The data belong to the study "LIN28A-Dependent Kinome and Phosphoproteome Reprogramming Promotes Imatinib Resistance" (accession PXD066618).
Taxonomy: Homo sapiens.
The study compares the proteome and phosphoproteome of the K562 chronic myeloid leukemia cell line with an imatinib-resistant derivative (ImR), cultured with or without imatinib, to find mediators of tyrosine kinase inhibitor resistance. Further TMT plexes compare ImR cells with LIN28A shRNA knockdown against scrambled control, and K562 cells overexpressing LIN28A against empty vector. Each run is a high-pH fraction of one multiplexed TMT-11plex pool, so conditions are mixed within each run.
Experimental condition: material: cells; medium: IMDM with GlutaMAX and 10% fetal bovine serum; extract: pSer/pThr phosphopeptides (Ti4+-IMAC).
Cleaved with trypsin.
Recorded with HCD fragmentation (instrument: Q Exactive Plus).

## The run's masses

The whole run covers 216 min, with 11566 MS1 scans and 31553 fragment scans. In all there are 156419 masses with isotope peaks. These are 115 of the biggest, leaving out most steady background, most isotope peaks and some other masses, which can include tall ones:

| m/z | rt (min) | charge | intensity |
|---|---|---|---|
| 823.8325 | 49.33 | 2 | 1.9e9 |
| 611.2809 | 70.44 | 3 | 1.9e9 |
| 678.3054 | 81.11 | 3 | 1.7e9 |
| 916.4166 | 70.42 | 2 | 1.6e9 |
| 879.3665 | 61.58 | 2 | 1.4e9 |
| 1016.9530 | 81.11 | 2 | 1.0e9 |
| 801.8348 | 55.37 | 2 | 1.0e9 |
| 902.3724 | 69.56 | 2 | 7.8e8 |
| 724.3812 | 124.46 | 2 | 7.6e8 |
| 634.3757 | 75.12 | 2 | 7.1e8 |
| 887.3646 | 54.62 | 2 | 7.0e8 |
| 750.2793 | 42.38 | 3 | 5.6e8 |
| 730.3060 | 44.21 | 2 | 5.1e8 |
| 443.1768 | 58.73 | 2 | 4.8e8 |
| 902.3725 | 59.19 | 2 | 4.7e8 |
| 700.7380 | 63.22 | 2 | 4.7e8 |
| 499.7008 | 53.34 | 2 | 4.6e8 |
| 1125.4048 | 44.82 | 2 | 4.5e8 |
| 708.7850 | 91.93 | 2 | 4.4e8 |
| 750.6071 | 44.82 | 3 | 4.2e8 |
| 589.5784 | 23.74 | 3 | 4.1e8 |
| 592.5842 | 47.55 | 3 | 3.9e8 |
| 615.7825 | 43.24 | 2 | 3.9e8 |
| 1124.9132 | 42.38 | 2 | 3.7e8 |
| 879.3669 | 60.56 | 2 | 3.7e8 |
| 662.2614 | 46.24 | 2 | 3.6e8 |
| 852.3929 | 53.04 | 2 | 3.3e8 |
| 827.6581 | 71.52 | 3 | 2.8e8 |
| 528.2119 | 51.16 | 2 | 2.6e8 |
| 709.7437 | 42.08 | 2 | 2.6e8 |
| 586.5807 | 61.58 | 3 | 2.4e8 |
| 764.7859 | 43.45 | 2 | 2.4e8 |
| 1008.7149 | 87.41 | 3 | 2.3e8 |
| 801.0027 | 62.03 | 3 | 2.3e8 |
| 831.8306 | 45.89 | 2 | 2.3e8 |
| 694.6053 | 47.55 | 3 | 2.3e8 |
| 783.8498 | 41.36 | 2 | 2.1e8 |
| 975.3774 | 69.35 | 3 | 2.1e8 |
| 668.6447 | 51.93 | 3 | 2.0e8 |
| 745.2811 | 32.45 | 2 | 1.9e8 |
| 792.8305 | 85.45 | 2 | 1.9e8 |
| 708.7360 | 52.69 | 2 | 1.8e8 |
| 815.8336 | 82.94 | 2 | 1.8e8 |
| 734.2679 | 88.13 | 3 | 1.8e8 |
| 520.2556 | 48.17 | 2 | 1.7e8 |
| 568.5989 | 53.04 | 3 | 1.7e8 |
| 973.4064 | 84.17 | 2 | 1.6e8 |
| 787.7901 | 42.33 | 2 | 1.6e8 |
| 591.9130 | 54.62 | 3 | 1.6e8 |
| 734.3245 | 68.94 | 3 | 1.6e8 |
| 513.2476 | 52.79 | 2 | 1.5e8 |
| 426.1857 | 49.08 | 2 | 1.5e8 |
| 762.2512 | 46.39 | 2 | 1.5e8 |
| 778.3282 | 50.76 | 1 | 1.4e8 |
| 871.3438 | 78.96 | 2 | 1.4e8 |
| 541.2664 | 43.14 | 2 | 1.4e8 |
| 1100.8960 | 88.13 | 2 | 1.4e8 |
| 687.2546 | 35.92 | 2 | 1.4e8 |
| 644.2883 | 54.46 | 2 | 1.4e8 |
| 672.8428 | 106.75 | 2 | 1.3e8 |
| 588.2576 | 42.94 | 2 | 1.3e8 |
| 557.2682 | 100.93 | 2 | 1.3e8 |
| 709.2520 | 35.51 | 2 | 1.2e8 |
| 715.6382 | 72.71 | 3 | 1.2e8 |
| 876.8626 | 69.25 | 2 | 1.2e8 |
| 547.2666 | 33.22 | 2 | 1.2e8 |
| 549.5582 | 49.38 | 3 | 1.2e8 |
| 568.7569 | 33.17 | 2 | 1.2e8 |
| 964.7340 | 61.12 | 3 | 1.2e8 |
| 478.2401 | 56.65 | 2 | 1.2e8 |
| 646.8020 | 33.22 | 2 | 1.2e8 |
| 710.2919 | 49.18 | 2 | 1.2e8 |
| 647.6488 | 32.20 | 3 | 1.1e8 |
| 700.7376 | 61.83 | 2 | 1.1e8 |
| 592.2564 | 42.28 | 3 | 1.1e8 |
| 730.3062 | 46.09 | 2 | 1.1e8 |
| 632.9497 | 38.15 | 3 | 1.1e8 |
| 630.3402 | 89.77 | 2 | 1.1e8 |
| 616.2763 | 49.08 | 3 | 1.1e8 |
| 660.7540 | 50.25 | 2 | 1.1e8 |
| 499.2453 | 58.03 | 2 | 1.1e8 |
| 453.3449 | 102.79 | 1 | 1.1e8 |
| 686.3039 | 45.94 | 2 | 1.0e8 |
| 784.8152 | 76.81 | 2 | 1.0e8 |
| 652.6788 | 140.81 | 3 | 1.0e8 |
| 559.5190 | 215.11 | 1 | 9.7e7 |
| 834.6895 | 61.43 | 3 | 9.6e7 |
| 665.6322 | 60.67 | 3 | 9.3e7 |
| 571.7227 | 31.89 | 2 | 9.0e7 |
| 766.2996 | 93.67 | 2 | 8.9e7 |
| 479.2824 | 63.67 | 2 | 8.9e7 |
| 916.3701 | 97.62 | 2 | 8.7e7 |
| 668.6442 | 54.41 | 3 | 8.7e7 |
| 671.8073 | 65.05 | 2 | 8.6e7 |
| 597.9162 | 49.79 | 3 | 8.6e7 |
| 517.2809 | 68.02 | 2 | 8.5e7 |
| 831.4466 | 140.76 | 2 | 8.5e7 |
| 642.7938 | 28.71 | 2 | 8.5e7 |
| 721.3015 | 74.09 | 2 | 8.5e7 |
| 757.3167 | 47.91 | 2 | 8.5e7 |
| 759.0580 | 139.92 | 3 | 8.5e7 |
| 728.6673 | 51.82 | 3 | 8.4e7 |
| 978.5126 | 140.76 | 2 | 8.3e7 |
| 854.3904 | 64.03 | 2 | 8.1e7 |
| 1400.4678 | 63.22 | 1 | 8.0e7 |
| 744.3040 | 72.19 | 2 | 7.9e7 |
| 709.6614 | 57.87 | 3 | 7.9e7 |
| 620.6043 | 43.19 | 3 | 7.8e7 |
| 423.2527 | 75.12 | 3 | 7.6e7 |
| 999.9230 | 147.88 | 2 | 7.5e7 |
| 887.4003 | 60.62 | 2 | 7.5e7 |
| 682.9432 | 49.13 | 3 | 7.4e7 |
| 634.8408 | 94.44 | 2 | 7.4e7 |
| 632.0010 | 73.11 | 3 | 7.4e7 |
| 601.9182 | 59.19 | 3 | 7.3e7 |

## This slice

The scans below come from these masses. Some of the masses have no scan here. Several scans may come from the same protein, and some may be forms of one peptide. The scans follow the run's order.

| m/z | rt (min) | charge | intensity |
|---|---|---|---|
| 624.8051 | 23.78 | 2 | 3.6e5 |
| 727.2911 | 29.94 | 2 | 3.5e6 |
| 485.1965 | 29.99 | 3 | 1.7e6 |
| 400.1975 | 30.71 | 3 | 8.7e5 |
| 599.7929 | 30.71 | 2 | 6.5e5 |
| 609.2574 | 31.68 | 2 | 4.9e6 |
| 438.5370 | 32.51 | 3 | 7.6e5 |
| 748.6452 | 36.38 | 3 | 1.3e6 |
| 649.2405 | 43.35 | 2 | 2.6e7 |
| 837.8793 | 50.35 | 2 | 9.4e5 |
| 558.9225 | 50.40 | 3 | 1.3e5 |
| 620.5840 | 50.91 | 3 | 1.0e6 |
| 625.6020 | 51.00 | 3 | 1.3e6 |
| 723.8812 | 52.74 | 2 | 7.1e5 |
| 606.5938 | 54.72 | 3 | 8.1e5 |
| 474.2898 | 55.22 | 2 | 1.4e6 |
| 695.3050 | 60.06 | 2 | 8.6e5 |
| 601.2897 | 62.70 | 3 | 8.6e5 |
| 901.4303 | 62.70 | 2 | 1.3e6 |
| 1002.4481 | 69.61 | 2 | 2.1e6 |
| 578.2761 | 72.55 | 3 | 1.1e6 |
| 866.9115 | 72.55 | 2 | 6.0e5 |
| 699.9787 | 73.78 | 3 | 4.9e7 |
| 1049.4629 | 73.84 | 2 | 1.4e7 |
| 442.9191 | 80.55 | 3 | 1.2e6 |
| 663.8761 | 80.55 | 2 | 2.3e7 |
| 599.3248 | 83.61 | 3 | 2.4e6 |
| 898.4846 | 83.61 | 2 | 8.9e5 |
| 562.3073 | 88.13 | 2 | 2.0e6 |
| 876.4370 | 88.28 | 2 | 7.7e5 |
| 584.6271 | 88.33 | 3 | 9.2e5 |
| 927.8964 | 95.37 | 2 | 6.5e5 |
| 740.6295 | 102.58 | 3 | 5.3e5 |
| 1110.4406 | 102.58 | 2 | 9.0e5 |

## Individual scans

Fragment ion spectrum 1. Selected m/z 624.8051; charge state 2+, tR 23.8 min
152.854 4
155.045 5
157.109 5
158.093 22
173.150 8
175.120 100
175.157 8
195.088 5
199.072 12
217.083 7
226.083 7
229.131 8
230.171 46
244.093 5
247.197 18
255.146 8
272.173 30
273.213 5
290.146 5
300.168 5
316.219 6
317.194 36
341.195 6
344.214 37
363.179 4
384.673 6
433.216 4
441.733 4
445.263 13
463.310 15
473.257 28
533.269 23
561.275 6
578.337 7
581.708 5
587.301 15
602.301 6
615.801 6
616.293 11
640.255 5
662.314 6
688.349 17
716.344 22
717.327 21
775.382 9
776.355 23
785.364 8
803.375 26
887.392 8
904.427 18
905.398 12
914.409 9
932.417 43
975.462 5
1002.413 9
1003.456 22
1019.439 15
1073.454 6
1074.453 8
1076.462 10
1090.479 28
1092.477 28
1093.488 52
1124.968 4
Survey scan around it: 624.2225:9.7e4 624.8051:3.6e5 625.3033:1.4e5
Candidates, best first: {"(+229.16)-NENESEAAR": "very high, 99%"}
Protein: Vacuolar protein sorting-associated protein 4A (VPS4A, Q9UN37)
Fragment ions: 175.120 (y1+), 230.171 (cleaved tag), 932.417 (b6+), 344.214 (b1+), 317.194 (y3+), 473.257 (b2+), 803.375 (b5+), 776.355 (y7+), 533.269 (y5+), 158.093 (y1-NH3+), 716.344 (b4+), 1003.456 (b7+), 904.427 (a6+), 688.349 (a4+), 587.301 (b3+), 445.263 (a2+), 199.072 (ES-H2O internal), 905.398 (y8+), 616.293 (parent-NH3++), 775.382 (a5+), 914.409 (b6-H2O+), 229.131 (y2-NH3+), 785.364 (b5-H2O+), 887.392 (y8-H2O+), 226.083 (EN-H2O internal), 217.083 (ES internal), 662.314 (y6+), 316.219 (a1+), 615.801 (parent-H2O++), 300.168 (y3-NH3+), 975.462 (a7+), 157.109 (y1-H2O+), 244.093 (EN internal)

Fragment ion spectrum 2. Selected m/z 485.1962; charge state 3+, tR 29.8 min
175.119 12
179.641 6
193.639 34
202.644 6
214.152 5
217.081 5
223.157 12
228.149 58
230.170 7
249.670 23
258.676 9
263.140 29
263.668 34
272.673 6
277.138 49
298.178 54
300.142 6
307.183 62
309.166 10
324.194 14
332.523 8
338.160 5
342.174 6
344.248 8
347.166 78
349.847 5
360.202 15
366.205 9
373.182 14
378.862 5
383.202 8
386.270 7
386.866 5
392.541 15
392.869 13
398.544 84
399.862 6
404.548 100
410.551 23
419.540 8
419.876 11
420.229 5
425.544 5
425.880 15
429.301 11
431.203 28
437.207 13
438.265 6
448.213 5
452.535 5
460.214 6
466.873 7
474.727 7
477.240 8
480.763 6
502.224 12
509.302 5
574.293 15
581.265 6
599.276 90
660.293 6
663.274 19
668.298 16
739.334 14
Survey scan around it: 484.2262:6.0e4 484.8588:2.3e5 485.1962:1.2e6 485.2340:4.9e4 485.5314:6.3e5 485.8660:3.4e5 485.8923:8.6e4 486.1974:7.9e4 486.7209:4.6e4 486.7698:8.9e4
Candidates, best first: {"(+229.16)-RS(+79.97)AS(+79.97)PERM(+15.99)D": "very high, 99%"}
Protein: Serine/arginine-rich splicing factor 7 (SRSF7, Q16629)
Fragment ions: 599.276 (y5-CH4SO+), 347.166 (b4-H3PO4++), 228.149 (b2-H3PO4++), 277.138 (b2++), 193.639 (b1++), 263.668 (b3-H3PO4++), 663.274 (y5+), 373.182 (y3-CH4SO+), 502.224 (y4-CH4SO+), 383.202 (PER internal), 386.270 (b1+), 230.170 (cleaved tag), 460.214 (b6-H3PO4++), 452.535 (parent-H3PO4+++), 217.081 (y2-CH4SO+)

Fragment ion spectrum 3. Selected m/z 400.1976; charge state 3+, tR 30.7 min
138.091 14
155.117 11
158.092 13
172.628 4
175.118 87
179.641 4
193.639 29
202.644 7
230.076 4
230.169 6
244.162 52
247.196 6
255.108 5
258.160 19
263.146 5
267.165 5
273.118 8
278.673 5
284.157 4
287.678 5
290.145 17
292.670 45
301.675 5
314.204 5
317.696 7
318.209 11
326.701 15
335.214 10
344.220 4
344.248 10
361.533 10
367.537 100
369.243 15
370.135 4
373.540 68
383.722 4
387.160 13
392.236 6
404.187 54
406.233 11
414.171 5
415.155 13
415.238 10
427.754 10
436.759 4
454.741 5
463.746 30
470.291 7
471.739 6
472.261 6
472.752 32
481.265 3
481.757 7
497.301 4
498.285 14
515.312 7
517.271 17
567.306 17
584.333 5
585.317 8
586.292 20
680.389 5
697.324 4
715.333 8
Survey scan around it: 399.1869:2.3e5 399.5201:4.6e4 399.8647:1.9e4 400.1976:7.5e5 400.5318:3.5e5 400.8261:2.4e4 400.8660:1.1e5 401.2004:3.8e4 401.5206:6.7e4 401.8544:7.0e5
Candidates, best first: {"(+229.16)-RES(+79.97)INDR": "very high, 99%"}
Protein: Tyrosine-protein kinase BAZ1B (BAZ1B, Q9UIG0)
Fragment ions: 367.537 (parent-H3PO4+++), 175.118 (y1+), 404.187 (y3+), 292.670 (b3-H3PO4++), 463.746 (b6-H3PO4++), 193.639 (b1++), 586.292 (y5-H3PO4+), 258.160 (b2++), 517.271 (y4+), 290.145 (y2+), 498.285 (b2-NH3+), 158.092 (y1-NH3+), 387.160 (y3-NH3+), 406.233 (b5-H3PO4++), 715.333 (y6-H3PO4+), 273.118 (y2-NH3+), 515.312 (b2+), 230.169 (cleaved tag), 584.333 (b3-H3PO4+), 497.301 (b2-H2O+), 230.076 (ND internal)

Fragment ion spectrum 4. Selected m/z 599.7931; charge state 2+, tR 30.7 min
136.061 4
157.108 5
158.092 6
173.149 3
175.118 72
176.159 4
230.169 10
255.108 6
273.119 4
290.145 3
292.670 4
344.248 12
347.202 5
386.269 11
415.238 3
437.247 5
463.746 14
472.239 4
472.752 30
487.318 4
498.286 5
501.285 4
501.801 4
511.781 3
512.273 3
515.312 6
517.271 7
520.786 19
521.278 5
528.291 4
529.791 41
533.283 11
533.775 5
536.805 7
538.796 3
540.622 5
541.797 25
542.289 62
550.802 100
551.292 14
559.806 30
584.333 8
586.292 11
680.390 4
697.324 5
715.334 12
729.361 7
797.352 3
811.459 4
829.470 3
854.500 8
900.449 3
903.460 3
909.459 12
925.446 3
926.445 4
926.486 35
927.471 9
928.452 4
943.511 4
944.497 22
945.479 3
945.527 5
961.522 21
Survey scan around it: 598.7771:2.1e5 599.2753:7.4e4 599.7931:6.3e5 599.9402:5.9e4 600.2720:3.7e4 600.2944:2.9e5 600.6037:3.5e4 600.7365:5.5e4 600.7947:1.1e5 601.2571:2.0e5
The same neutral mass as scan 3, at another charge and at about the same time. Shared peaks include scan 3's b2+, y1+, y2+ and y4+.
Candidates, best first: {"(+229.16)-RES(+79.97)INDR": "very high, 98%"}
Protein: Tyrosine-protein kinase BAZ1B (BAZ1B, Q9UIG0)
Fragment ions: 550.802 (parent-H3PO4++), 175.118 (y1+), 926.486 (b6-H3PO4+), 463.746 (b6-H3PO4++), 715.334 (y6-H3PO4+), 386.269 (b1+), 586.292 (y5-H3PO4+), 230.169 (cleaved tag), 584.333 (b3-H3PO4+), 517.271 (y4+), 158.092 (y1-NH3+), 515.312 (b2+), 157.108 (y1-H2O+), 498.286 (b2-NH3+), 273.119 (y2-NH3+), 811.459 (b5-H3PO4+), 487.318 (a2+), 290.145 (y2+)

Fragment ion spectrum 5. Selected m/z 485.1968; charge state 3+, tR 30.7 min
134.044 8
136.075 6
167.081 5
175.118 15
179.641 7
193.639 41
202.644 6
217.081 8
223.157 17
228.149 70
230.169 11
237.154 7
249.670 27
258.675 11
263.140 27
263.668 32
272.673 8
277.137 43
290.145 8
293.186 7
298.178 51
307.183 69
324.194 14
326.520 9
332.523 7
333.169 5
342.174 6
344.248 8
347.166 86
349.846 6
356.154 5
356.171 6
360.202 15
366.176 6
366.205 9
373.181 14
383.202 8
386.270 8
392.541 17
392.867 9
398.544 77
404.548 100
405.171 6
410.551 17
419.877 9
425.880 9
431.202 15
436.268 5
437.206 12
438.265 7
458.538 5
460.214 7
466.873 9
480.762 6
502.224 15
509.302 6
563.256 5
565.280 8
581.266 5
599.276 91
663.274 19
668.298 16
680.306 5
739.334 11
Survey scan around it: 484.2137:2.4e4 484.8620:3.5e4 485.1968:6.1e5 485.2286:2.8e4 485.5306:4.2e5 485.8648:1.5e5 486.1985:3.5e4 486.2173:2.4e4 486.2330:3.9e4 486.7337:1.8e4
The same precursor as scan 2. The peaks in common include that scan's b1+, b1++, b2++ and y5+.
Candidates, best first: {"(+229.16)-RS(+79.97)AS(+79.97)PERM(+15.99)D": "very high, 99%"}
Protein: Serine/arginine-rich splicing factor 7 (SRSF7, Q16629)
Fragment ions: 599.276 (y5-CH4SO+), 347.166 (b4-H3PO4++), 228.149 (b2-H3PO4++), 277.137 (b2++), 193.639 (b1++), 263.668 (b3-H3PO4++), 663.274 (y5+), 502.224 (y4-CH4SO+), 373.181 (y3-CH4SO+), 230.169 (cleaved tag), 386.270 (b1+), 217.081 (y2-CH4SO+), 134.044 (y1+), 383.202 (PER internal), 460.214 (b6-H3PO4++)

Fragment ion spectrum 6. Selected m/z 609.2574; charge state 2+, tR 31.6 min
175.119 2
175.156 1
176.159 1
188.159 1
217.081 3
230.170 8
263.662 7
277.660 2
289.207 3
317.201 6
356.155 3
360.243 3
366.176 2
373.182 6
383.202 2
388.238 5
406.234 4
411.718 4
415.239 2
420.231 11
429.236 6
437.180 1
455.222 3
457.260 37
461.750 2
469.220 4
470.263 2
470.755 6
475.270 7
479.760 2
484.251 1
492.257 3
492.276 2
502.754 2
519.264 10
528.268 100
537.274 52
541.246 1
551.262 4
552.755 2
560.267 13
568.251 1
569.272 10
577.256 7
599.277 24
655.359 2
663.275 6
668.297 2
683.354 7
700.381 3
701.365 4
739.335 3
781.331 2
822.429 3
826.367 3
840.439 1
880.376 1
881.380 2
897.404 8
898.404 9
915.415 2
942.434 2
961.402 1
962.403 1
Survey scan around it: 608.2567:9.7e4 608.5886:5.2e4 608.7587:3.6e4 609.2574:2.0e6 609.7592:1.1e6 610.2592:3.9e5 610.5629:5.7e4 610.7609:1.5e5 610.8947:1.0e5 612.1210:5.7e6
Candidates, best first: {"(+229.16)-SAS(+79.97)PERM(+15.99)D": "very high, 99%"}
Protein: Serine/arginine-rich splicing factor 7 (SRSF7, Q16629)
Fragment ions: 457.260 (b3-H3PO4+), 599.277 (y5-CH4SO+), 560.267 (parent-H3PO4++), 420.231 (b6-H3PO4++), 230.170 (cleaved tag), 683.354 (b5-H3PO4+), 577.256 (parent-CH4SO++), 663.275 (y5+), 317.201 (b1+), 373.182 (y3-CH4SO+), 388.238 (b2+), 469.220 (b6++), 217.081 (y2-CH4SO+), 289.207 (a1+), 360.243 (a2+), 383.202 (PER internal), 781.331 (b5+), 437.180 (y3+)

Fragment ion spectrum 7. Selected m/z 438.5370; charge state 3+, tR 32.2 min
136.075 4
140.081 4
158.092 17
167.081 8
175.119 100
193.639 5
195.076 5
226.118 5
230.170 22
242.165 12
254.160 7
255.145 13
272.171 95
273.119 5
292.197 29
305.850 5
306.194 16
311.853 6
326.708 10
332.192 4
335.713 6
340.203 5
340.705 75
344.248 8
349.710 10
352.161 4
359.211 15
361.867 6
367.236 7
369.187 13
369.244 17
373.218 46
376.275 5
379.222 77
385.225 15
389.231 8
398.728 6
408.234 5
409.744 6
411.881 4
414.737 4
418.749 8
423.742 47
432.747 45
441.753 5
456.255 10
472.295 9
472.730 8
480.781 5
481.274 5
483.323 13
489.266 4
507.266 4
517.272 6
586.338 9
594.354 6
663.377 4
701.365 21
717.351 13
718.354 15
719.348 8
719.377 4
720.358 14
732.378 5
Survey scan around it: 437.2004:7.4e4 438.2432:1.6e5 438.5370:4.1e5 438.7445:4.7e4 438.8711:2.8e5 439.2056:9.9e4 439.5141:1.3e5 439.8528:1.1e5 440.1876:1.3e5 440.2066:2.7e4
Candidates, best first: {"(+229.16)-RPQS(+79.97)PS(+79.97)PR": "very high, 99%"}
Protein: Protein SCAF11 (SCAF11, Q99590)
Fragment ions: 175.119 (y1+), 272.171 (y2+), 340.705 (b4-H3PO4++), 230.170 (cleaved tag), 158.092 (y1-NH3+), 306.194 (b3++), 483.323 (b2+), 255.145 (y2-NH3+), 242.165 (b2++), 472.730 (b6-H3PO4++), 389.231 (b5-H3PO4++), 254.160 (y2-H2O+), 594.354 (b3-NH3+), 193.639 (b1++)

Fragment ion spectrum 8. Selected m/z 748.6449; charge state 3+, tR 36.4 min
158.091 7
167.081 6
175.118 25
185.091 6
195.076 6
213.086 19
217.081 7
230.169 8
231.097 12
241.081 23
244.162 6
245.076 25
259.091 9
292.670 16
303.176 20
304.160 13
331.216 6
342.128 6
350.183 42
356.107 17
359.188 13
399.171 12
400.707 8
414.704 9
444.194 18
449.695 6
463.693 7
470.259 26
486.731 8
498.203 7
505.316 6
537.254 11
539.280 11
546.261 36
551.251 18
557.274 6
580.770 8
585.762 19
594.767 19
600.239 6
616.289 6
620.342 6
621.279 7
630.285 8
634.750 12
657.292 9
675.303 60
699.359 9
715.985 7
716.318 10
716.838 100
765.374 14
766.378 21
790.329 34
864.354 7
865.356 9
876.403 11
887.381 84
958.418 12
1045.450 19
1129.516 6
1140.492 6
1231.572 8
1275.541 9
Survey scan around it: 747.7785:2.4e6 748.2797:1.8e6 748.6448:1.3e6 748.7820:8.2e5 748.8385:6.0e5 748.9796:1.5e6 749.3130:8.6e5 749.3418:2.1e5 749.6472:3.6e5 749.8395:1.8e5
Candidates, best first: {"(+229.16)-RES(+79.97)DESGESAPDEGGEGAR": "very high, 99%"}
Protein: Autophagy-related protein 9A (ATG9A, Q7Z3C6)
Fragment ions: 887.381 (y9+), 675.303 (y7+), 350.183 (b4-H3PO4++), 546.261 (y6+), 790.329 (y8+), 245.076 (DE internal), 175.118 (y1+), 303.176 (y3+), 1045.450 (y11+), 594.767 (b9-H3PO4++), 213.086 (PD internal), 551.251 (b8-H3PO4++), 444.194 (y9++), 292.670 (b3-H3PO4++), 399.171 (b4++), 634.750 (b9-H2O++), 958.418 (y10+), 716.318 (parent-H3PO4+++ iso1), 414.704 (b5-H3PO4++), 699.359 (b4-H3PO4+), 657.292 (y7-H2O+), 630.285 (b10-H3PO4++), 486.731 (b7-H3PO4++), 230.169 (cleaved tag), 715.985 (parent-H3PO4+++), 498.203 (b6-H2O++), 463.693 (b5++), 158.091 (y1-NH3+), 217.081 (ES internal), 342.128 (PDE internal), 600.239 (b8++), 185.091 (PD-CO internal)

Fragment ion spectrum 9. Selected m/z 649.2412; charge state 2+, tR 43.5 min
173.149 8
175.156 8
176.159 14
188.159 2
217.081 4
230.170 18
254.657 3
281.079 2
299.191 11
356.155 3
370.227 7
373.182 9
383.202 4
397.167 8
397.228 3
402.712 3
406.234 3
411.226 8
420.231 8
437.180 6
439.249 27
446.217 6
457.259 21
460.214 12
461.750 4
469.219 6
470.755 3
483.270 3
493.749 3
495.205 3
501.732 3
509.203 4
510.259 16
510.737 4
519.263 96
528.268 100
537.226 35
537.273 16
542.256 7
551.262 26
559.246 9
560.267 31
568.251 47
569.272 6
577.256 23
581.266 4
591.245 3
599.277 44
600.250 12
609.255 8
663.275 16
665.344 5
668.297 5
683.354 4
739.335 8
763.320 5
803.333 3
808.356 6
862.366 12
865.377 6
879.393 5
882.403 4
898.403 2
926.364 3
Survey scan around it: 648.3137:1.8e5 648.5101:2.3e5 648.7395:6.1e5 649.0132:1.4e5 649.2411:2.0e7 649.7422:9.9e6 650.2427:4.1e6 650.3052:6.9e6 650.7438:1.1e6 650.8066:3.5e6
Relative to scan 6, the neutral mass is about 79.97 Da heavier. Recurring here: scan 6's y3+ and y5+. Shifted by that mass, divided by the ion's charge: scan 6's b1+ to 397.167, b6++ to 509.203.
Candidates, best first: {"(+229.16)-S(+79.97)AS(+79.97)PERM(+15.99)D": "high, 90%"}
Protein: Serine/arginine-rich splicing factor 7 (SRSF7, Q16629)
Fragment ions: 599.277 (y5-CH4SO+), 537.226 (b3-H3PO4+), 230.170 (cleaved tag), 663.275 (y5+), 460.214 (b6-H3PO4++), 600.250 (parent-H3PO4++), 373.182 (y3-CH4SO+), 397.167 (b1+), 370.227 (b2-H3PO4+), 437.180 (y3+), 763.320 (b5-H3PO4+), 217.081 (y2-CH4SO+), 509.203 (b6++), 803.333 (y7-H3PO4+), 281.079 (y2+)

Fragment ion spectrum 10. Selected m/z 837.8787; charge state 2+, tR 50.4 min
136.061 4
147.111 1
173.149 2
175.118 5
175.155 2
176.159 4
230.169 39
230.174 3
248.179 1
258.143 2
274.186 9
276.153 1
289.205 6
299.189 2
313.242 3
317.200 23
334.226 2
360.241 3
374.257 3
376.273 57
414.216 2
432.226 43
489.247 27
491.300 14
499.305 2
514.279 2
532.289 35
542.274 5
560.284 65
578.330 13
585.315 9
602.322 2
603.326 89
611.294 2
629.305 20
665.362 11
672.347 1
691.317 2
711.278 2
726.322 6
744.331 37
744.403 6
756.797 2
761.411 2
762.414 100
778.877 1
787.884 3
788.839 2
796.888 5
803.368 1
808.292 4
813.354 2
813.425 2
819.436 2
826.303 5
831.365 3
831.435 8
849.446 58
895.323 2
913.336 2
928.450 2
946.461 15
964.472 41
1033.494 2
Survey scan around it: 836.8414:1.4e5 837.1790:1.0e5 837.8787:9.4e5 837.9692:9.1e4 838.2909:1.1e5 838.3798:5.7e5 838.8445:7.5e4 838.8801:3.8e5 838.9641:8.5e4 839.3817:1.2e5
Candidates, best first: {"(+229.16)-SDGAC(+47.98)DSPSSDK(+229.16)": "high, 90%"}
Protein: Tyrosine-protein kinase BAZ1B (BAZ1B, Q9UIG0)
Fragment ions: 762.414 (y5+), 560.284 (b4+), 849.446 (y6+), 376.273 (y1+), 432.226 (b2+), 964.472 (y7+), 230.169 (cleaved tag), 532.289 (a4+), 489.247 (b3+), 317.200 (b1+), 946.461 (y7-H2O+), 491.300 (y2+), 578.330 (y3+), 665.362 (y4+), 831.435 (y6-H2O+), 744.403 (y5-H2O+), 289.205 (a1+), 542.274 (b4-H2O+), 826.303 (b6+), 808.292 (b6-H2O+), 414.216 (b2-H2O+), 895.323 (b7-H2O+), 913.336 (b7+), 711.278 (b5+)

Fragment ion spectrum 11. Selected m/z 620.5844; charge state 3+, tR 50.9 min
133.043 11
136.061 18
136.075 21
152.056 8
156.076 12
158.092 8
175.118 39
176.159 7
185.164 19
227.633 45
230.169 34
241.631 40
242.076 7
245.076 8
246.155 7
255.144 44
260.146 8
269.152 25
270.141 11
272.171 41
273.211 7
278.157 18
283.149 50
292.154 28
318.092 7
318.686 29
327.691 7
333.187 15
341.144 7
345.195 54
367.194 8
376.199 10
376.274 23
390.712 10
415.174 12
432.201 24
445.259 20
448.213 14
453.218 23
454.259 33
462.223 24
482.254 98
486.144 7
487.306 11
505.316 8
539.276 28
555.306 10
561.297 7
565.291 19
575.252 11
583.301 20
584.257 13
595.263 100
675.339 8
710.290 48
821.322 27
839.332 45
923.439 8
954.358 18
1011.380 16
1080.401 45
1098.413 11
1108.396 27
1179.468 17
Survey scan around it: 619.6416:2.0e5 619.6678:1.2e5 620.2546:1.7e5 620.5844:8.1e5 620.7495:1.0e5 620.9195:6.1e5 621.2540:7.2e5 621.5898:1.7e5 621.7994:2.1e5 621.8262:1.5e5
Candidates, best first: {"(+229.16)-DHTVS(+79.97)GDEDYC(+57.02)PR": "very high, 98%"}
Protein: Tyrosine-protein kinase BAZ1B (BAZ1B, Q9UIG0)
Fragment ions: 595.263 (y4+), 482.254 (b2+), 345.195 (b1+), 283.149 (b3-H2O++), 710.290 (y5+), 1080.401 (y9-H3PO4+), 839.332 (y6+), 255.144 (y2-NH3+), 272.171 (y2+), 241.631 (b2++), 175.118 (y1+), 230.169 (cleaved tag), 454.259 (a2+), 292.154 (b3++), 821.322 (y6-H2O+), 432.201 (y3+), 462.223 (b7-H3PO4++), 136.075 (imm Y), 583.301 (b3+), 565.291 (b3-H2O+), 954.358 (y7+), 1179.468 (y10-H3PO4+), 1011.380 (y8+), 584.257 (b9-H3PO4++), 415.174 (y3-NH3+), 133.043 (imm C(cam)), 376.199 (b5-H3PO4++), 555.306 (a3+), 923.439 (b7-H3PO4+), 158.092 (y1-NH3+), 245.076 (DE internal)

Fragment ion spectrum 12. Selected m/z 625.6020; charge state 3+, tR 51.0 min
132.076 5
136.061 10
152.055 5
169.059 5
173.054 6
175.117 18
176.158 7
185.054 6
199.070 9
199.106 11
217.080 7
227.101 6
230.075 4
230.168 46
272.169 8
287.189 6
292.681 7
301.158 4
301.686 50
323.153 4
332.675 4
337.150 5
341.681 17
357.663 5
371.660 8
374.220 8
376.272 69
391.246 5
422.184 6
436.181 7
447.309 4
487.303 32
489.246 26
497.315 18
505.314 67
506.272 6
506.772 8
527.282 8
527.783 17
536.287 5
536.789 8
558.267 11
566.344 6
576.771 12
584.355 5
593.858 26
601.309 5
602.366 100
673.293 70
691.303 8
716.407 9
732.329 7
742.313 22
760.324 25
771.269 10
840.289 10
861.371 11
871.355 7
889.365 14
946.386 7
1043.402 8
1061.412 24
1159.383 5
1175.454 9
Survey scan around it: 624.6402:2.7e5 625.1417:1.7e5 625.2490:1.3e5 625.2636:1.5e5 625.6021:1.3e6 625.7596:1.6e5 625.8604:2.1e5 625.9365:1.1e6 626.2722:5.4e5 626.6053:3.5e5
Candidates, best first: {"(+229.16)-GSDS(+79.97)DSEGDNPEK(+229.16)": "high, 90%"}
Protein: Vacuolar protein sorting-associated protein 4A (VPS4A, Q9UN37)
Fragment ions: 602.366 (y3+), 673.293 (b5-H3PO4+), 376.272 (y1+), 505.314 (y2+), 301.686 (y3++), 230.168 (cleaved tag), 487.303 (y2-H2O+), 489.246 (b3+), 760.324 (b6-H3PO4+), 1061.412 (b9-H3PO4+), 889.365 (b7-H3PO4+), 558.267 (b4-H3PO4+), 199.106 (PE-CO internal), 840.289 (b6-H2O+), 771.269 (b5+), 199.070 (SE-H2O internal), 1175.454 (b10-H3PO4+), 716.407 (y4+), 374.220 (b2+), 292.681 (y3-H2O++), 217.080 (SE internal), 946.386 (b8-H3PO4+), 173.054 (GD internal), 227.101 (PE internal), 287.189 (b1+), 584.355 (y3-H2O+), 1159.383 (b9+), 230.075 (DN internal)

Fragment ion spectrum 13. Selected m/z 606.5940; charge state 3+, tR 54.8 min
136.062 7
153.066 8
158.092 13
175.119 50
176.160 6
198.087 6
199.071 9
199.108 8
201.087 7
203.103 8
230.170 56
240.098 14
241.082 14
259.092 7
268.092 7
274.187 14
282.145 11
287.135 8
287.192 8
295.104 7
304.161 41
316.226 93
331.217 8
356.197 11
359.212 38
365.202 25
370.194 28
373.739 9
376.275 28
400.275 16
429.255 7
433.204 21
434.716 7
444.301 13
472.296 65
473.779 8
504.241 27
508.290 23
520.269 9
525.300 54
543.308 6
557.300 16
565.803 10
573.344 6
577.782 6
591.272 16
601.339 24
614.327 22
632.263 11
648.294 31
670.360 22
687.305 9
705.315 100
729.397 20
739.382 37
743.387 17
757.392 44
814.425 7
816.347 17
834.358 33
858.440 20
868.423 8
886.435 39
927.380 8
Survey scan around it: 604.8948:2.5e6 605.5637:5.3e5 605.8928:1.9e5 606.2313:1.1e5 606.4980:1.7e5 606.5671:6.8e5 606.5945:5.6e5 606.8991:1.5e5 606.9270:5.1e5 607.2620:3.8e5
Candidates, best first: {"(+229.16)-ELES(+79.97)SEEGGSAEER": "moderate, 65%", "(+229.16)-ELESS(+79.97)EEGGSAEER": "very low, 35%"}
Too few site-determining ions to place the modification firmly.
Protein: Protein Njmu-R1 (C17orf75, Q9HAS0)
Fragment ions (first sequence): 705.315 (y7+), 472.296 (b2+), 230.170 (cleaved tag), 175.119 (y1+), 757.392 (b5-H3PO4+), 304.161 (y2+), 886.435 (b6-H3PO4+), 359.212 (b1+), 834.358 (y8+), 648.294 (y6+), 504.241 (y4+), 601.339 (b3+), 670.360 (b4-H3PO4+), 433.204 (y3+), 816.347 (y8-H2O+), 591.272 (y5+), 241.082 (EE-H2O internal), 158.092 (y1-NH3+), 444.301 (a2+), 687.305 (y7-H2O+), 331.217 (a1+), 287.135 (y2-NH3+), 259.092 (EE internal), 201.087 (AE internal), 573.344 (a3+)

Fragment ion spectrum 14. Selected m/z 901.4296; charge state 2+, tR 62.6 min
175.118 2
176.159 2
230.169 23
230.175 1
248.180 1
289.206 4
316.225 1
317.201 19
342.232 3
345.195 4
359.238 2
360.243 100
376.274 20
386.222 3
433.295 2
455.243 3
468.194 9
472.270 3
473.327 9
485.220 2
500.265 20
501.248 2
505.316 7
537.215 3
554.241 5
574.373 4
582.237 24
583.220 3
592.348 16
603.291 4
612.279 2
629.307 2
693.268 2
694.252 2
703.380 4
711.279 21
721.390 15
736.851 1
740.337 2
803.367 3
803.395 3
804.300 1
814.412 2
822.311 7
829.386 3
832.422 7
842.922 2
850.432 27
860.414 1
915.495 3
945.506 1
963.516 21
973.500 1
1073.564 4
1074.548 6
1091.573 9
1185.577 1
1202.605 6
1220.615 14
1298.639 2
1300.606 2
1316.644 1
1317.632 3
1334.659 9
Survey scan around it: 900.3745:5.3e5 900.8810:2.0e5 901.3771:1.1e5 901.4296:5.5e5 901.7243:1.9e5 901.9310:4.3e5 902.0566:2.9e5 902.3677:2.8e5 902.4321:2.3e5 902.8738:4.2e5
Candidates, best first: {"(+229.16)-SC(+47.98)NEQIEESEK(+229.16)": "high, 90%"}
Protein: Protein SCAF11 (SCAF11, Q99590)
Fragment ions: 850.432 (y5+), 582.237 (b3+), 230.169 (cleaved tag), 711.279 (b4+), 963.516 (y6+), 376.274 (y1+), 317.201 (b1+), 592.348 (y3+), 721.390 (y4+), 1220.615 (y8+), 1334.659 (y9+), 468.194 (b2+), 1091.573 (y7+), 822.311 (b5-NH3+), 832.422 (y5-H2O+), 505.316 (y2+), 1202.605 (y8-H2O+), 1074.548 (y7-NH3+), 554.241 (a3+), 703.380 (y4-H2O+), 289.206 (a1+), 1073.564 (y7-H2O+), 1317.632 (y9-NH3+), 694.252 (b4-NH3+), 693.268 (b4-H2O+), 1316.644 (y9-H2O+), 945.506 (y6-H2O+)

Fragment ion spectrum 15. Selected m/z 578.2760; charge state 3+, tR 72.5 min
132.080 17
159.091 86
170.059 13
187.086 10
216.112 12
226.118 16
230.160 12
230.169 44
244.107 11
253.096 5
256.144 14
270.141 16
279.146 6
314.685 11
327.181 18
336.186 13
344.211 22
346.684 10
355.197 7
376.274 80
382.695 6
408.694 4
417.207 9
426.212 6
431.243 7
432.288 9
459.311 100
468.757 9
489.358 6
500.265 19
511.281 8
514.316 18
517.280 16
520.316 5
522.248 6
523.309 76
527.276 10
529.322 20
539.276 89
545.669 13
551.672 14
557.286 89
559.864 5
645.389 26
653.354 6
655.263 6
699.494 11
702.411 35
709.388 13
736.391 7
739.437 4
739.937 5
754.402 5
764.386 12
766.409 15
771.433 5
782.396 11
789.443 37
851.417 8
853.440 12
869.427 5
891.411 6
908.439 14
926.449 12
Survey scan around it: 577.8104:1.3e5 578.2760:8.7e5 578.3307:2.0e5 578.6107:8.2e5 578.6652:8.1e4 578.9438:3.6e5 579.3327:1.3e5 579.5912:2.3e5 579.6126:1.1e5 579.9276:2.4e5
Candidates, best first: {"(+229.16)-NSS(+79.97)GPQSGWM(+15.99)K(+229.16)": "high, 95%"}
Protein: Protein SCAF11 (SCAF11, Q99590)
Fragment ions: 459.311 (y2-CH4SO+), 557.286 (b4-H3PO4+), 159.091 (imm W), 376.274 (y1+), 523.309 (y2+), 230.169 (cleaved tag), 789.443 (y5-CH4SO+), 702.411 (y4-CH4SO+), 645.389 (y3-CH4SO+), 344.211 (b1+), 500.265 (b3-H3PO4+), 766.409 (y4+), 709.388 (y3+), 853.440 (y5+), 926.449 (b8-H3PO4+), 782.396 (b6-H3PO4+), 346.684 (y3-NH3++), 355.197 (y3++), 431.243 (b2+), 655.263 (b4+), 869.427 (b7-H3PO4+)

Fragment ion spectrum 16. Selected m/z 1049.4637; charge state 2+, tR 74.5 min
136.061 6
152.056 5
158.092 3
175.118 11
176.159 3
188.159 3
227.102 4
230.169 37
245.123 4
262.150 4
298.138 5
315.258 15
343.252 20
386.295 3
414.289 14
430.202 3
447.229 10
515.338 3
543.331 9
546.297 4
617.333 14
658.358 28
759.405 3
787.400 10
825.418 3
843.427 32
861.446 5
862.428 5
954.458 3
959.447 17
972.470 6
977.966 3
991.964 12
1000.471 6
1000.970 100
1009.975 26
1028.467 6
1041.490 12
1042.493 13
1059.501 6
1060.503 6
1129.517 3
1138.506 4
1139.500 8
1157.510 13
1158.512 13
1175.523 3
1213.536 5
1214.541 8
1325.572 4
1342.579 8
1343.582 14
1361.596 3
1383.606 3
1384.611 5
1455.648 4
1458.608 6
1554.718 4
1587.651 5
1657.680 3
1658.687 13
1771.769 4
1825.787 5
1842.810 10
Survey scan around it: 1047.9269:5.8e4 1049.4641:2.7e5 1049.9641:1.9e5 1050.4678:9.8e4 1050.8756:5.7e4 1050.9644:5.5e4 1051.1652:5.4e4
Candidates, best first: {"(+229.16)-LAEDEGDS(+79.97)EPEAVGQSR": "very high, 99%"}
Protein: Tyrosine-protein kinase BAZ1B (BAZ1B, Q9UIG0)
Fragment ions: 230.169 (cleaved tag), 843.427 (y8+), 658.358 (b4+), 343.252 (b1+), 959.447 (b7+), 315.258 (a1+), 617.333 (y6+), 414.289 (b2+), 1158.512 (b9-H3PO4+ iso1), 1157.510 (b9-H3PO4+), 1042.493 (y10-H3PO4+ iso1), 1041.490 (y10-H3PO4+), 175.118 (y1+), 787.400 (b5+), 447.229 (y4+), 543.331 (b3+), 1214.541 (y12-H3PO4+ iso1), 1342.579 (y13-H3PO4+), 1000.471 (parent-H3PO4++), 972.470 (y9+), 1028.467 (b8-H3PO4+), 1384.611 (b11-H3PO4+ iso1), 1213.536 (y12-H3PO4+), 298.138 (PEA internal), 262.150 (y2+), 245.123 (y2-NH3+), 227.102 (EP internal), 546.297 (y5+), 759.405 (a5+), 1383.606 (b11-H3PO4+), 430.202 (y4-NH3+), 515.338 (a3+), 1657.680 (y16-H3PO4+), 158.092 (y1-NH3+), 386.295 (a2+), 825.418 (y8-H2O+), 954.458 (y9-H2O+)

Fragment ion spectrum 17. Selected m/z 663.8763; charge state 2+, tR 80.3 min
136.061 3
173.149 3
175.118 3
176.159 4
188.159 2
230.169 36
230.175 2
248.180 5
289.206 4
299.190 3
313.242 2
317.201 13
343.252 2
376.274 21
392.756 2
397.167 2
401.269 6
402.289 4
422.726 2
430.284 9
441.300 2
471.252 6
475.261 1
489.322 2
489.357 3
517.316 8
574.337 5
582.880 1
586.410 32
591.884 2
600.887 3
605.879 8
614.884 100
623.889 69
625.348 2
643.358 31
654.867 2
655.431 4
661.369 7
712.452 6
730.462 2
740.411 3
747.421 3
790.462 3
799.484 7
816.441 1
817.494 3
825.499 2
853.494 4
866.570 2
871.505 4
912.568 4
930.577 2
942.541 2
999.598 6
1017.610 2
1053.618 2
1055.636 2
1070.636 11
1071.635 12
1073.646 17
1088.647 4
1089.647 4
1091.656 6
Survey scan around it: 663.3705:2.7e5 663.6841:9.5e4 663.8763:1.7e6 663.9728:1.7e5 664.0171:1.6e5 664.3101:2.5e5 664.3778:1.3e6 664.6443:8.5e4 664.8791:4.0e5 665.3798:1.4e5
Candidates, best first: {"(+229.16)-SLSGS(+79.97)PLK(+229.16)": "very high, 99%"}
Protein: Tyrosine-protein kinase BAZ1B (BAZ1B, Q9UIG0)
Fragment ions: 614.884 (parent-H3PO4++), 230.169 (cleaved tag), 586.410 (y3+), 643.358 (b5-H3PO4+), 376.274 (y1+), 317.201 (b1+), 430.284 (b2+), 517.316 (b3+), 799.484 (y6-H3PO4+), 712.452 (y5-H3PO4+), 574.337 (b4+), 912.568 (y7-H3PO4+), 402.289 (a2+), 289.206 (a1+), 853.494 (b7-H3PO4+), 655.431 (y4-H3PO4+), 489.357 (y2+), 740.411 (b6-H3PO4+), 489.322 (a3+), 654.867 (parent-H2O++)

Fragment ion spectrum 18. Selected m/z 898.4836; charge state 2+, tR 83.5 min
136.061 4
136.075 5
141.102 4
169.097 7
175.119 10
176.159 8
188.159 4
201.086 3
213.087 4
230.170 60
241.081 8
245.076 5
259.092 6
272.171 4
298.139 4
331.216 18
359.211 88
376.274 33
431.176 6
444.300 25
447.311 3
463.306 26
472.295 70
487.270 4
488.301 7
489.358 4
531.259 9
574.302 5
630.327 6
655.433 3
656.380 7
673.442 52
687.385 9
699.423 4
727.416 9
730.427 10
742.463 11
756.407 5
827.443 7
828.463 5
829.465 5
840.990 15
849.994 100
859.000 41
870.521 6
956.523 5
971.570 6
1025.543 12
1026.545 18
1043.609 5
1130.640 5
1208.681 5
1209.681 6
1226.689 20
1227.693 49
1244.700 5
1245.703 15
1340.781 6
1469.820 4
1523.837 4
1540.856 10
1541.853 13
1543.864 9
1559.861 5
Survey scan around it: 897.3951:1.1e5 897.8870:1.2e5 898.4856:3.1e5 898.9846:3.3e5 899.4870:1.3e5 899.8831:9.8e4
Candidates, best first: {"(+229.16)-EIPSATQS(+79.97)PISK(+229.16)": "very high, 99%"}
Protein: Myb-binding protein 1A (MYBBP1A, Q9BQG0)
Fragment ions: 359.211 (b1+), 472.295 (b2+), 230.170 (cleaved tag), 673.442 (y4+), 376.274 (y1+), 463.306 (y2+), 444.300 (a2+), 1226.689 (y10-H3PO4+), 331.216 (a1+), 1025.543 (b8-H3PO4+), 742.463 (y5-H3PO4+), 727.416 (b5+), 656.380 (b4+), 971.570 (y7-H3PO4+), 870.521 (y6-H3PO4+), 956.523 (b7+), 828.463 (b6+), 699.423 (a5+), 655.433 (y4-H2O+)

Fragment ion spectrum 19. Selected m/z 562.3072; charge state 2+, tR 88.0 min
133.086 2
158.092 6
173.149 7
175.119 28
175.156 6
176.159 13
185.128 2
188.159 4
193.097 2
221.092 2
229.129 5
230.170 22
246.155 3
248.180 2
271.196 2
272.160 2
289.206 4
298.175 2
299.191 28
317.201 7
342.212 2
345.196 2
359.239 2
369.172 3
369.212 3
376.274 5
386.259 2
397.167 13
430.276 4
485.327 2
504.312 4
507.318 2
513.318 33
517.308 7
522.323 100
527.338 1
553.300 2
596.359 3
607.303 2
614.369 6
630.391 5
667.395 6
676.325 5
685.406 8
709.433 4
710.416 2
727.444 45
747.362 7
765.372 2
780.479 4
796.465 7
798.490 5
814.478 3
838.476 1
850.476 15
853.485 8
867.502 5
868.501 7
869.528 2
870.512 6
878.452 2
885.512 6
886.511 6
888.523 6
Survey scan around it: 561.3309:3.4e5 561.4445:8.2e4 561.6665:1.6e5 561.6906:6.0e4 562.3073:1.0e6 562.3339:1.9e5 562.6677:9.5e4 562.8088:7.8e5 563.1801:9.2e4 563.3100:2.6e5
Candidates, best first: {"(+229.16)-S(+79.97)PLSALAR": "very high, 99%"}
Protein: Myb-binding protein 1A (MYBBP1A, Q9BQG0)
Fragment ions: 727.444 (y7+), 513.318 (parent-H3PO4++), 175.119 (y1+), 230.170 (cleaved tag), 397.167 (b1+), 747.362 (b5-H2O+), 517.308 (y5+), 158.092 (y1-NH3+), 667.395 (b5-H3PO4+), 676.325 (b4-H2O+), 630.391 (y6+), 229.129 (y2-NH3+), 430.276 (y4+), 780.479 (b6-H3PO4+), 709.433 (y7-H2O+), 596.359 (b4-H3PO4+), 369.172 (a1+), 246.155 (y2+), 369.212 (PLSA internal), 553.300 (parent-H2O++), 342.212 (y3-NH3+), 710.416 (y7-NH3+), 298.175 (PLS internal), 878.452 (b6+), 607.303 (b3+), 765.372 (b5+), 359.239 (y3+), 272.160 (LSA internal)

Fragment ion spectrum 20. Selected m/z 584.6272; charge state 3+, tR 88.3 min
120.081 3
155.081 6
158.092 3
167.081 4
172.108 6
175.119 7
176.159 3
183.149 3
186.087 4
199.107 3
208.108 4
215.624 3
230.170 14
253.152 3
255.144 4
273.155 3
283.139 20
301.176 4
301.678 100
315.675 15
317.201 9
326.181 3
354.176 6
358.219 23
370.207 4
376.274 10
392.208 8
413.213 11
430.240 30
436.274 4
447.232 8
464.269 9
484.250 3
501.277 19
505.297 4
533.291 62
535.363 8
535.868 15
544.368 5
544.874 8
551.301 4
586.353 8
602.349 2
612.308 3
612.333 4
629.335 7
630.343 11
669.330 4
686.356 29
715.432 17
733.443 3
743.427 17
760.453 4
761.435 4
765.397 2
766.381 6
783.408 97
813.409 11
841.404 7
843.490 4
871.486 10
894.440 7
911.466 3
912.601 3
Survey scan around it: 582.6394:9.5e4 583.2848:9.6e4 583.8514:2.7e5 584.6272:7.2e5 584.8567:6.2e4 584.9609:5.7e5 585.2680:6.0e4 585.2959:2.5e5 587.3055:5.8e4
Candidates, best first: {"(+229.16)-SFS(+79.97)PLQPGQAPTGR": "very high, 99%"}
Protein: Autophagy-related protein 9A (ATG9A, Q7Z3C6)
Fragment ions: 783.408 (y8+), 533.291 (b3-H3PO4+), 430.240 (y4+), 686.356 (y7+), 283.139 (QPG internal), 501.277 (y5+), 743.427 (b5-H3PO4+), 230.170 (cleaved tag), 630.343 (b4-H3PO4+), 413.213 (y4-NH3+), 813.409 (a5+), 871.486 (b6-H3PO4+), 464.269 (b2+), 317.201 (b1+), 447.232 (y9-H2O++), 392.208 (y8++), 629.335 (y6+), 841.404 (b5+), 894.440 (y9-NH3+), 175.119 (y1+), 354.176 (PGQA internal), 155.081 (PG internal), 766.381 (y8-NH3+), 669.330 (y7-NH3+), 436.274 (a2+), 186.087 (GQ internal), 911.466 (y9+), 484.250 (y5-NH3+), 612.308 (y6-NH3+), 158.092 (y1-NH3+), 199.107 (PT internal), 215.624 (y4++), 120.081 (imm F), 765.397 (y8-H2O+)

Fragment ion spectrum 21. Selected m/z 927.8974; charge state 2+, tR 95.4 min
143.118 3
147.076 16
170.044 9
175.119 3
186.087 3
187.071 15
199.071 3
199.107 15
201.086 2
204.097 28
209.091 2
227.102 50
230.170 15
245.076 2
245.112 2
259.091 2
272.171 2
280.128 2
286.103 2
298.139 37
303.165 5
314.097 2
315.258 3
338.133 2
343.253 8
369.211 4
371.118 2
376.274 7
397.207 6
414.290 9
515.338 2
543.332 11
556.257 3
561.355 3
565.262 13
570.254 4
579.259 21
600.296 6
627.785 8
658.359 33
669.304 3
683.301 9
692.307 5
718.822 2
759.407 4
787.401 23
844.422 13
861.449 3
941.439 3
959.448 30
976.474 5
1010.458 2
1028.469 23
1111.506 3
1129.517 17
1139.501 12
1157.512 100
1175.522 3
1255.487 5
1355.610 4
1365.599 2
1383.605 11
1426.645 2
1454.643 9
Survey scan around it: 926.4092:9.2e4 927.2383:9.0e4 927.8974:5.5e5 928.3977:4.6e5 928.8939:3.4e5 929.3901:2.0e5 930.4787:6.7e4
Compared with scan 16, the neutral mass is about 243.13 Da lighter. The peaks in common include that scan's b1+, b2+, b3+, b4+, b5+ and b7+. Moved by the same mass: scan 16's y4+ to 204.097 (y2+ here), y5+ to 303.165 (y3+ here), y8+ to 600.296 (y6+ here).
Candidates, best first: {"(+229.16)-LAEDEGDS(+79.97)EPEAVGQ": "very high, 99%"}
Protein: Tyrosine-protein kinase BAZ1B (BAZ1B, Q9UIG0)
Fragment ions: 1157.512 (b9-H3PO4+), 227.102 (EP internal), 298.139 (PEA internal), 658.359 (b4+), 959.448 (b7+), 204.097 (y2+), 1028.469 (b8-H3PO4+), 787.401 (b5+), 147.076 (y1+), 230.170 (cleaved tag), 199.107 (EP-CO internal), 187.071 (y2-NH3+), 844.422 (b6+), 1383.605 (b11-H3PO4+), 543.332 (b3+), 414.290 (b2+), 1454.643 (b12-H3PO4+), 343.253 (b1+), 600.296 (y6+), 397.207 (PEAV internal), 303.165 (y3+), 1255.487 (b9+), 759.407 (a5+), 941.439 (b7-H2O+), 186.087 (y2-H2O+), 315.258 (a1+), 209.091 (EP-H2O internal), 280.128 (PEA-H2O internal), 515.338 (a3+), 245.076 (ED internal), 201.086 (AE internal)

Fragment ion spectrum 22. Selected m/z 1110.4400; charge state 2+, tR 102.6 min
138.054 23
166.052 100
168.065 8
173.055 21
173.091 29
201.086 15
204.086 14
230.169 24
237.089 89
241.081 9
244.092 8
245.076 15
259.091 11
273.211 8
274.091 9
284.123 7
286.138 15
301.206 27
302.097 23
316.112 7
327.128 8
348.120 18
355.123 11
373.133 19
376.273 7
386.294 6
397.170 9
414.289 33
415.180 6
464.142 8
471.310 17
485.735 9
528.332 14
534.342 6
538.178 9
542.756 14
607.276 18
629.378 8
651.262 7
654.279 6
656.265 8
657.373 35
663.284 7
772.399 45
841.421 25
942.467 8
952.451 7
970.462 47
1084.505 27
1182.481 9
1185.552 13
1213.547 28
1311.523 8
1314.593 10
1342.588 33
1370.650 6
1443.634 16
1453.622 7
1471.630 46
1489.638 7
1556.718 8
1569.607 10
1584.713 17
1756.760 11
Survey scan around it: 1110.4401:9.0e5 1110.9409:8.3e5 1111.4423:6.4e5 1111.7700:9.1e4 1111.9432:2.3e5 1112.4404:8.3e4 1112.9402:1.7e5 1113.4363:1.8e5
Candidates, best first: {"(+229.16)-ALGGEDS(+79.97)ENEEELGDEAM(+15.99)": "very high, 99%"}
Protein: Myb-binding protein 1A (MYBBP1A, Q9BQG0)
Fragment ions: 166.052 (y1+), 237.089 (y2+), 970.462 (b8-H3PO4+), 1471.630 (b12-H3PO4+), 772.399 (b6+), 657.373 (b5+), 414.289 (b2+), 1342.588 (b11-H3PO4+), 173.091 (y2-CH4SO+), 1213.547 (b10-H3PO4+), 1084.505 (b9-H3PO4+), 301.206 (b1+), 841.421 (b7-H3PO4+), 230.169 (cleaved tag), 302.097 (GED internal), 173.055 (GD internal), 373.133 (ENE internal), 348.120 (y3-H2O+), 1584.713 (b13-H3PO4+), 471.310 (b3+), 201.086 (EA internal), 286.138 (LGD internal), 245.076 (ED internal), 528.332 (b4+), 355.123 (ENE-H2O internal), 1756.760 (b15-H3PO4+), 259.091 (EE internal), 1569.607 (b12+), 1182.481 (b9+), 538.178 (y5+), 241.081 (EE-H2O internal), 273.211 (a1+), 1311.523 (b10+), 244.092 (EN internal), 629.378 (a5+), 651.262 (y6+), 316.112 (DEA internal), 386.294 (a2+), 415.180 (ELGD internal)

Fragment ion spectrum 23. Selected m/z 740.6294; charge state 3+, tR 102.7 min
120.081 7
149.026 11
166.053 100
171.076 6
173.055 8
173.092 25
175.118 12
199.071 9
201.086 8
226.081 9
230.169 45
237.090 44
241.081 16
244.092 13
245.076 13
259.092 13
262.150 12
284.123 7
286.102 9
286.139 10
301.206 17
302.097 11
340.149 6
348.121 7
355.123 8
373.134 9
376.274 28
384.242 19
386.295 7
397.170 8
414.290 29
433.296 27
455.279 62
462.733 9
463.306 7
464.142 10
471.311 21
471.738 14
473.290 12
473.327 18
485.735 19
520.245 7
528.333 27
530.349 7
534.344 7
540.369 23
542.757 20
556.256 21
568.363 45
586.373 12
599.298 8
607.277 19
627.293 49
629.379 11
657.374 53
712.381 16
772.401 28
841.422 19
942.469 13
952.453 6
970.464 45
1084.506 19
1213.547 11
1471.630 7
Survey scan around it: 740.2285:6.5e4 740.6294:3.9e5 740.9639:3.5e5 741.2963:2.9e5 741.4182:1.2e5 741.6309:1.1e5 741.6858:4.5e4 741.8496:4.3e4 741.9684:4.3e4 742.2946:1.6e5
The same neutral mass as scan 22, at another charge and at about the same time. Recurring here: that scan's b1+, b2+, b3+, b4+, b5+, b6+, y1+ and y2+.
Candidates, best first: {"(+229.16)-ALGGEDS(+79.97)ENEEELGDEAM(+15.99)": "very high, 99%"}
Protein: Myb-binding protein 1A (MYBBP1A, Q9BQG0)
Fragment ions: 166.053 (y1+), 657.374 (b5+), 230.169 (cleaved tag), 970.464 (b8-H3PO4+), 237.090 (y2+), 414.290 (b2+), 772.401 (b6+), 528.333 (b4+), 173.092 (y2-CH4SO+), 471.311 (b3+), 1084.506 (b9-H3PO4+), 841.422 (b7-H3PO4+), 301.206 (b1+), 244.092 (GGE internal), 302.097 (GED internal), 1213.547 (b10-H3PO4+), 629.379 (a5+), 286.139 (LGD internal), 373.134 (ENE internal), 226.081 (GGE-H2O internal), 355.123 (ENE-H2O internal), 1471.630 (b12-H3PO4+), 386.295 (a2+), 348.121 (y3-H2O+)

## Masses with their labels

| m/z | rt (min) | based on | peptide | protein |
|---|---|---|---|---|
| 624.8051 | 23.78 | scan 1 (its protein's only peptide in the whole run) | (+229.16)-NENESEAAR | VPS4A (rests on one peptide) |
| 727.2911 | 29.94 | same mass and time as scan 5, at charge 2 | (+229.16)-RS(+79.97)AS(+79.97)PERM(+15.99)D | SRSF7 |
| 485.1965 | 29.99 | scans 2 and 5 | (+229.16)-RS(+79.97)AS(+79.97)PERM(+15.99)D | SRSF7 |
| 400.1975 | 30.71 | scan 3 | (+229.16)-RES(+79.97)INDR | BAZ1B |
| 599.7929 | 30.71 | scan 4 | (+229.16)-RES(+79.97)INDR | BAZ1B |
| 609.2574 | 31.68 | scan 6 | (+229.16)-SAS(+79.97)PERM(+15.99)D | SRSF7 |
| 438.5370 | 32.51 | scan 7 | (+229.16)-RPQS(+79.97)PS(+79.97)PR | SCAF11 |
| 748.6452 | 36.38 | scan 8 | (+229.16)-RES(+79.97)DESGESAPDEGGEGAR | ATG9A |
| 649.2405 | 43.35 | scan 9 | (+229.16)-S(+79.97)AS(+79.97)PERM(+15.99)D | SRSF7 |
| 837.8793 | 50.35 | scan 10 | (+229.16)-SDGAC(+47.98)DSPSSDK(+229.16) | BAZ1B |
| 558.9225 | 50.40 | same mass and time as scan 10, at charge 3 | (+229.16)-SDGAC(+47.98)DSPSSDK(+229.16) | BAZ1B |
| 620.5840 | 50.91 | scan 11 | (+229.16)-DHTVS(+79.97)GDEDYC(+57.02)PR | BAZ1B |
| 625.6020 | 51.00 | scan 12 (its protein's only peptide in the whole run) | (+229.16)-GSDS(+79.97)DSEGDNPEK(+229.16) | VPS4A (rests on one peptide) |
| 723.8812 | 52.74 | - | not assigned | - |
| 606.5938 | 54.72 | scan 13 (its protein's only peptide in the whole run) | (+229.16)-ELES(+79.97)SEEGGSAEER (site uncertain) | C17orf75 (rests on one peptide) |
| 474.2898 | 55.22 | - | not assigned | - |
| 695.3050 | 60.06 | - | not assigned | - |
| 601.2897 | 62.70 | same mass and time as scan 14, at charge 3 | (+229.16)-SC(+47.98)NEQIEESEK(+229.16) | SCAF11 |
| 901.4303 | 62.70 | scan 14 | (+229.16)-SC(+47.98)NEQIEESEK(+229.16) | SCAF11 |
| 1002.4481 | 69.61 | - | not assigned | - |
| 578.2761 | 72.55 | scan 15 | (+229.16)-NSS(+79.97)GPQSGWM(+15.99)K(+229.16) | SCAF11 |
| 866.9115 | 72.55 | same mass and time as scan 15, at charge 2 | (+229.16)-NSS(+79.97)GPQSGWM(+15.99)K(+229.16) | SCAF11 |
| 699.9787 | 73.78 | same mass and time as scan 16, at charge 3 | (+229.16)-LAEDEGDS(+79.97)EPEAVGQSR | BAZ1B |
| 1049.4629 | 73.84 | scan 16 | (+229.16)-LAEDEGDS(+79.97)EPEAVGQSR | BAZ1B |
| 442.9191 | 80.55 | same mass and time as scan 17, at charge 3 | (+229.16)-SLSGS(+79.97)PLK(+229.16) | BAZ1B |
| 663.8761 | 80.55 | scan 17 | (+229.16)-SLSGS(+79.97)PLK(+229.16) | BAZ1B |
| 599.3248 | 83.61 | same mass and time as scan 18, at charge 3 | (+229.16)-EIPSATQS(+79.97)PISK(+229.16) | MYBBP1A |
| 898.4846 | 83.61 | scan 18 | (+229.16)-EIPSATQS(+79.97)PISK(+229.16) | MYBBP1A |
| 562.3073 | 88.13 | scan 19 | (+229.16)-S(+79.97)PLSALAR | MYBBP1A |
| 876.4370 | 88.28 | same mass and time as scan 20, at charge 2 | (+229.16)-SFS(+79.97)PLQPGQAPTGR | ATG9A |
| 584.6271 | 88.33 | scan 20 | (+229.16)-SFS(+79.97)PLQPGQAPTGR | ATG9A |
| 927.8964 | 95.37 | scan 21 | (+229.16)-LAEDEGDS(+79.97)EPEAVGQ | BAZ1B |
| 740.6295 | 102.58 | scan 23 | (+229.16)-ALGGEDS(+79.97)ENEEELGDEAM(+15.99) | MYBBP1A |
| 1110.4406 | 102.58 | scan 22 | (+229.16)-ALGGEDS(+79.97)ENEEELGDEAM(+15.99) | MYBBP1A |

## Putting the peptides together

- Scans 1 and 12: 2 peptides of Vacuolar protein sorting-associated protein 4A (VPS4A, Q9UN37). These scans cover residues 94-106 and 237-245 of its 437 residues.
- Scans 2, 5, 6 and 9: 2 peptides of Serine/arginine-rich splicing factor 7 (SRSF7, Q16629). These scans cover residues 230-238 of its 238 residues.
- Scans 3, 4, 10, 11, 16, 17 and 21: 6 peptides of Tyrosine-protein kinase BAZ1B (BAZ1B, Q9UIG0). These scans cover residues 152-163, 187-193, 345-352, 943-955 and 1461-1477 of its 1483 residues.
- Scans 7, 14 and 15: 3 peptides of Protein SCAF11 (SCAF11, Q99590). These scans cover residues 449-459, 813-820 and 1168-1178 of its 1463 residues.
- Scans 8 and 20: 2 peptides of Autophagy-related protein 9A (ATG9A, Q7Z3C6). These scans cover residues 654-667 and 733-751 of its 839 residues.
- Scans 18, 19, 22 and 23: 3 peptides of Myb-binding protein 1A (MYBBP1A, Q9BQG0). These scans cover residues 769-786, 1156-1167 and 1290-1297 of its 1328 residues.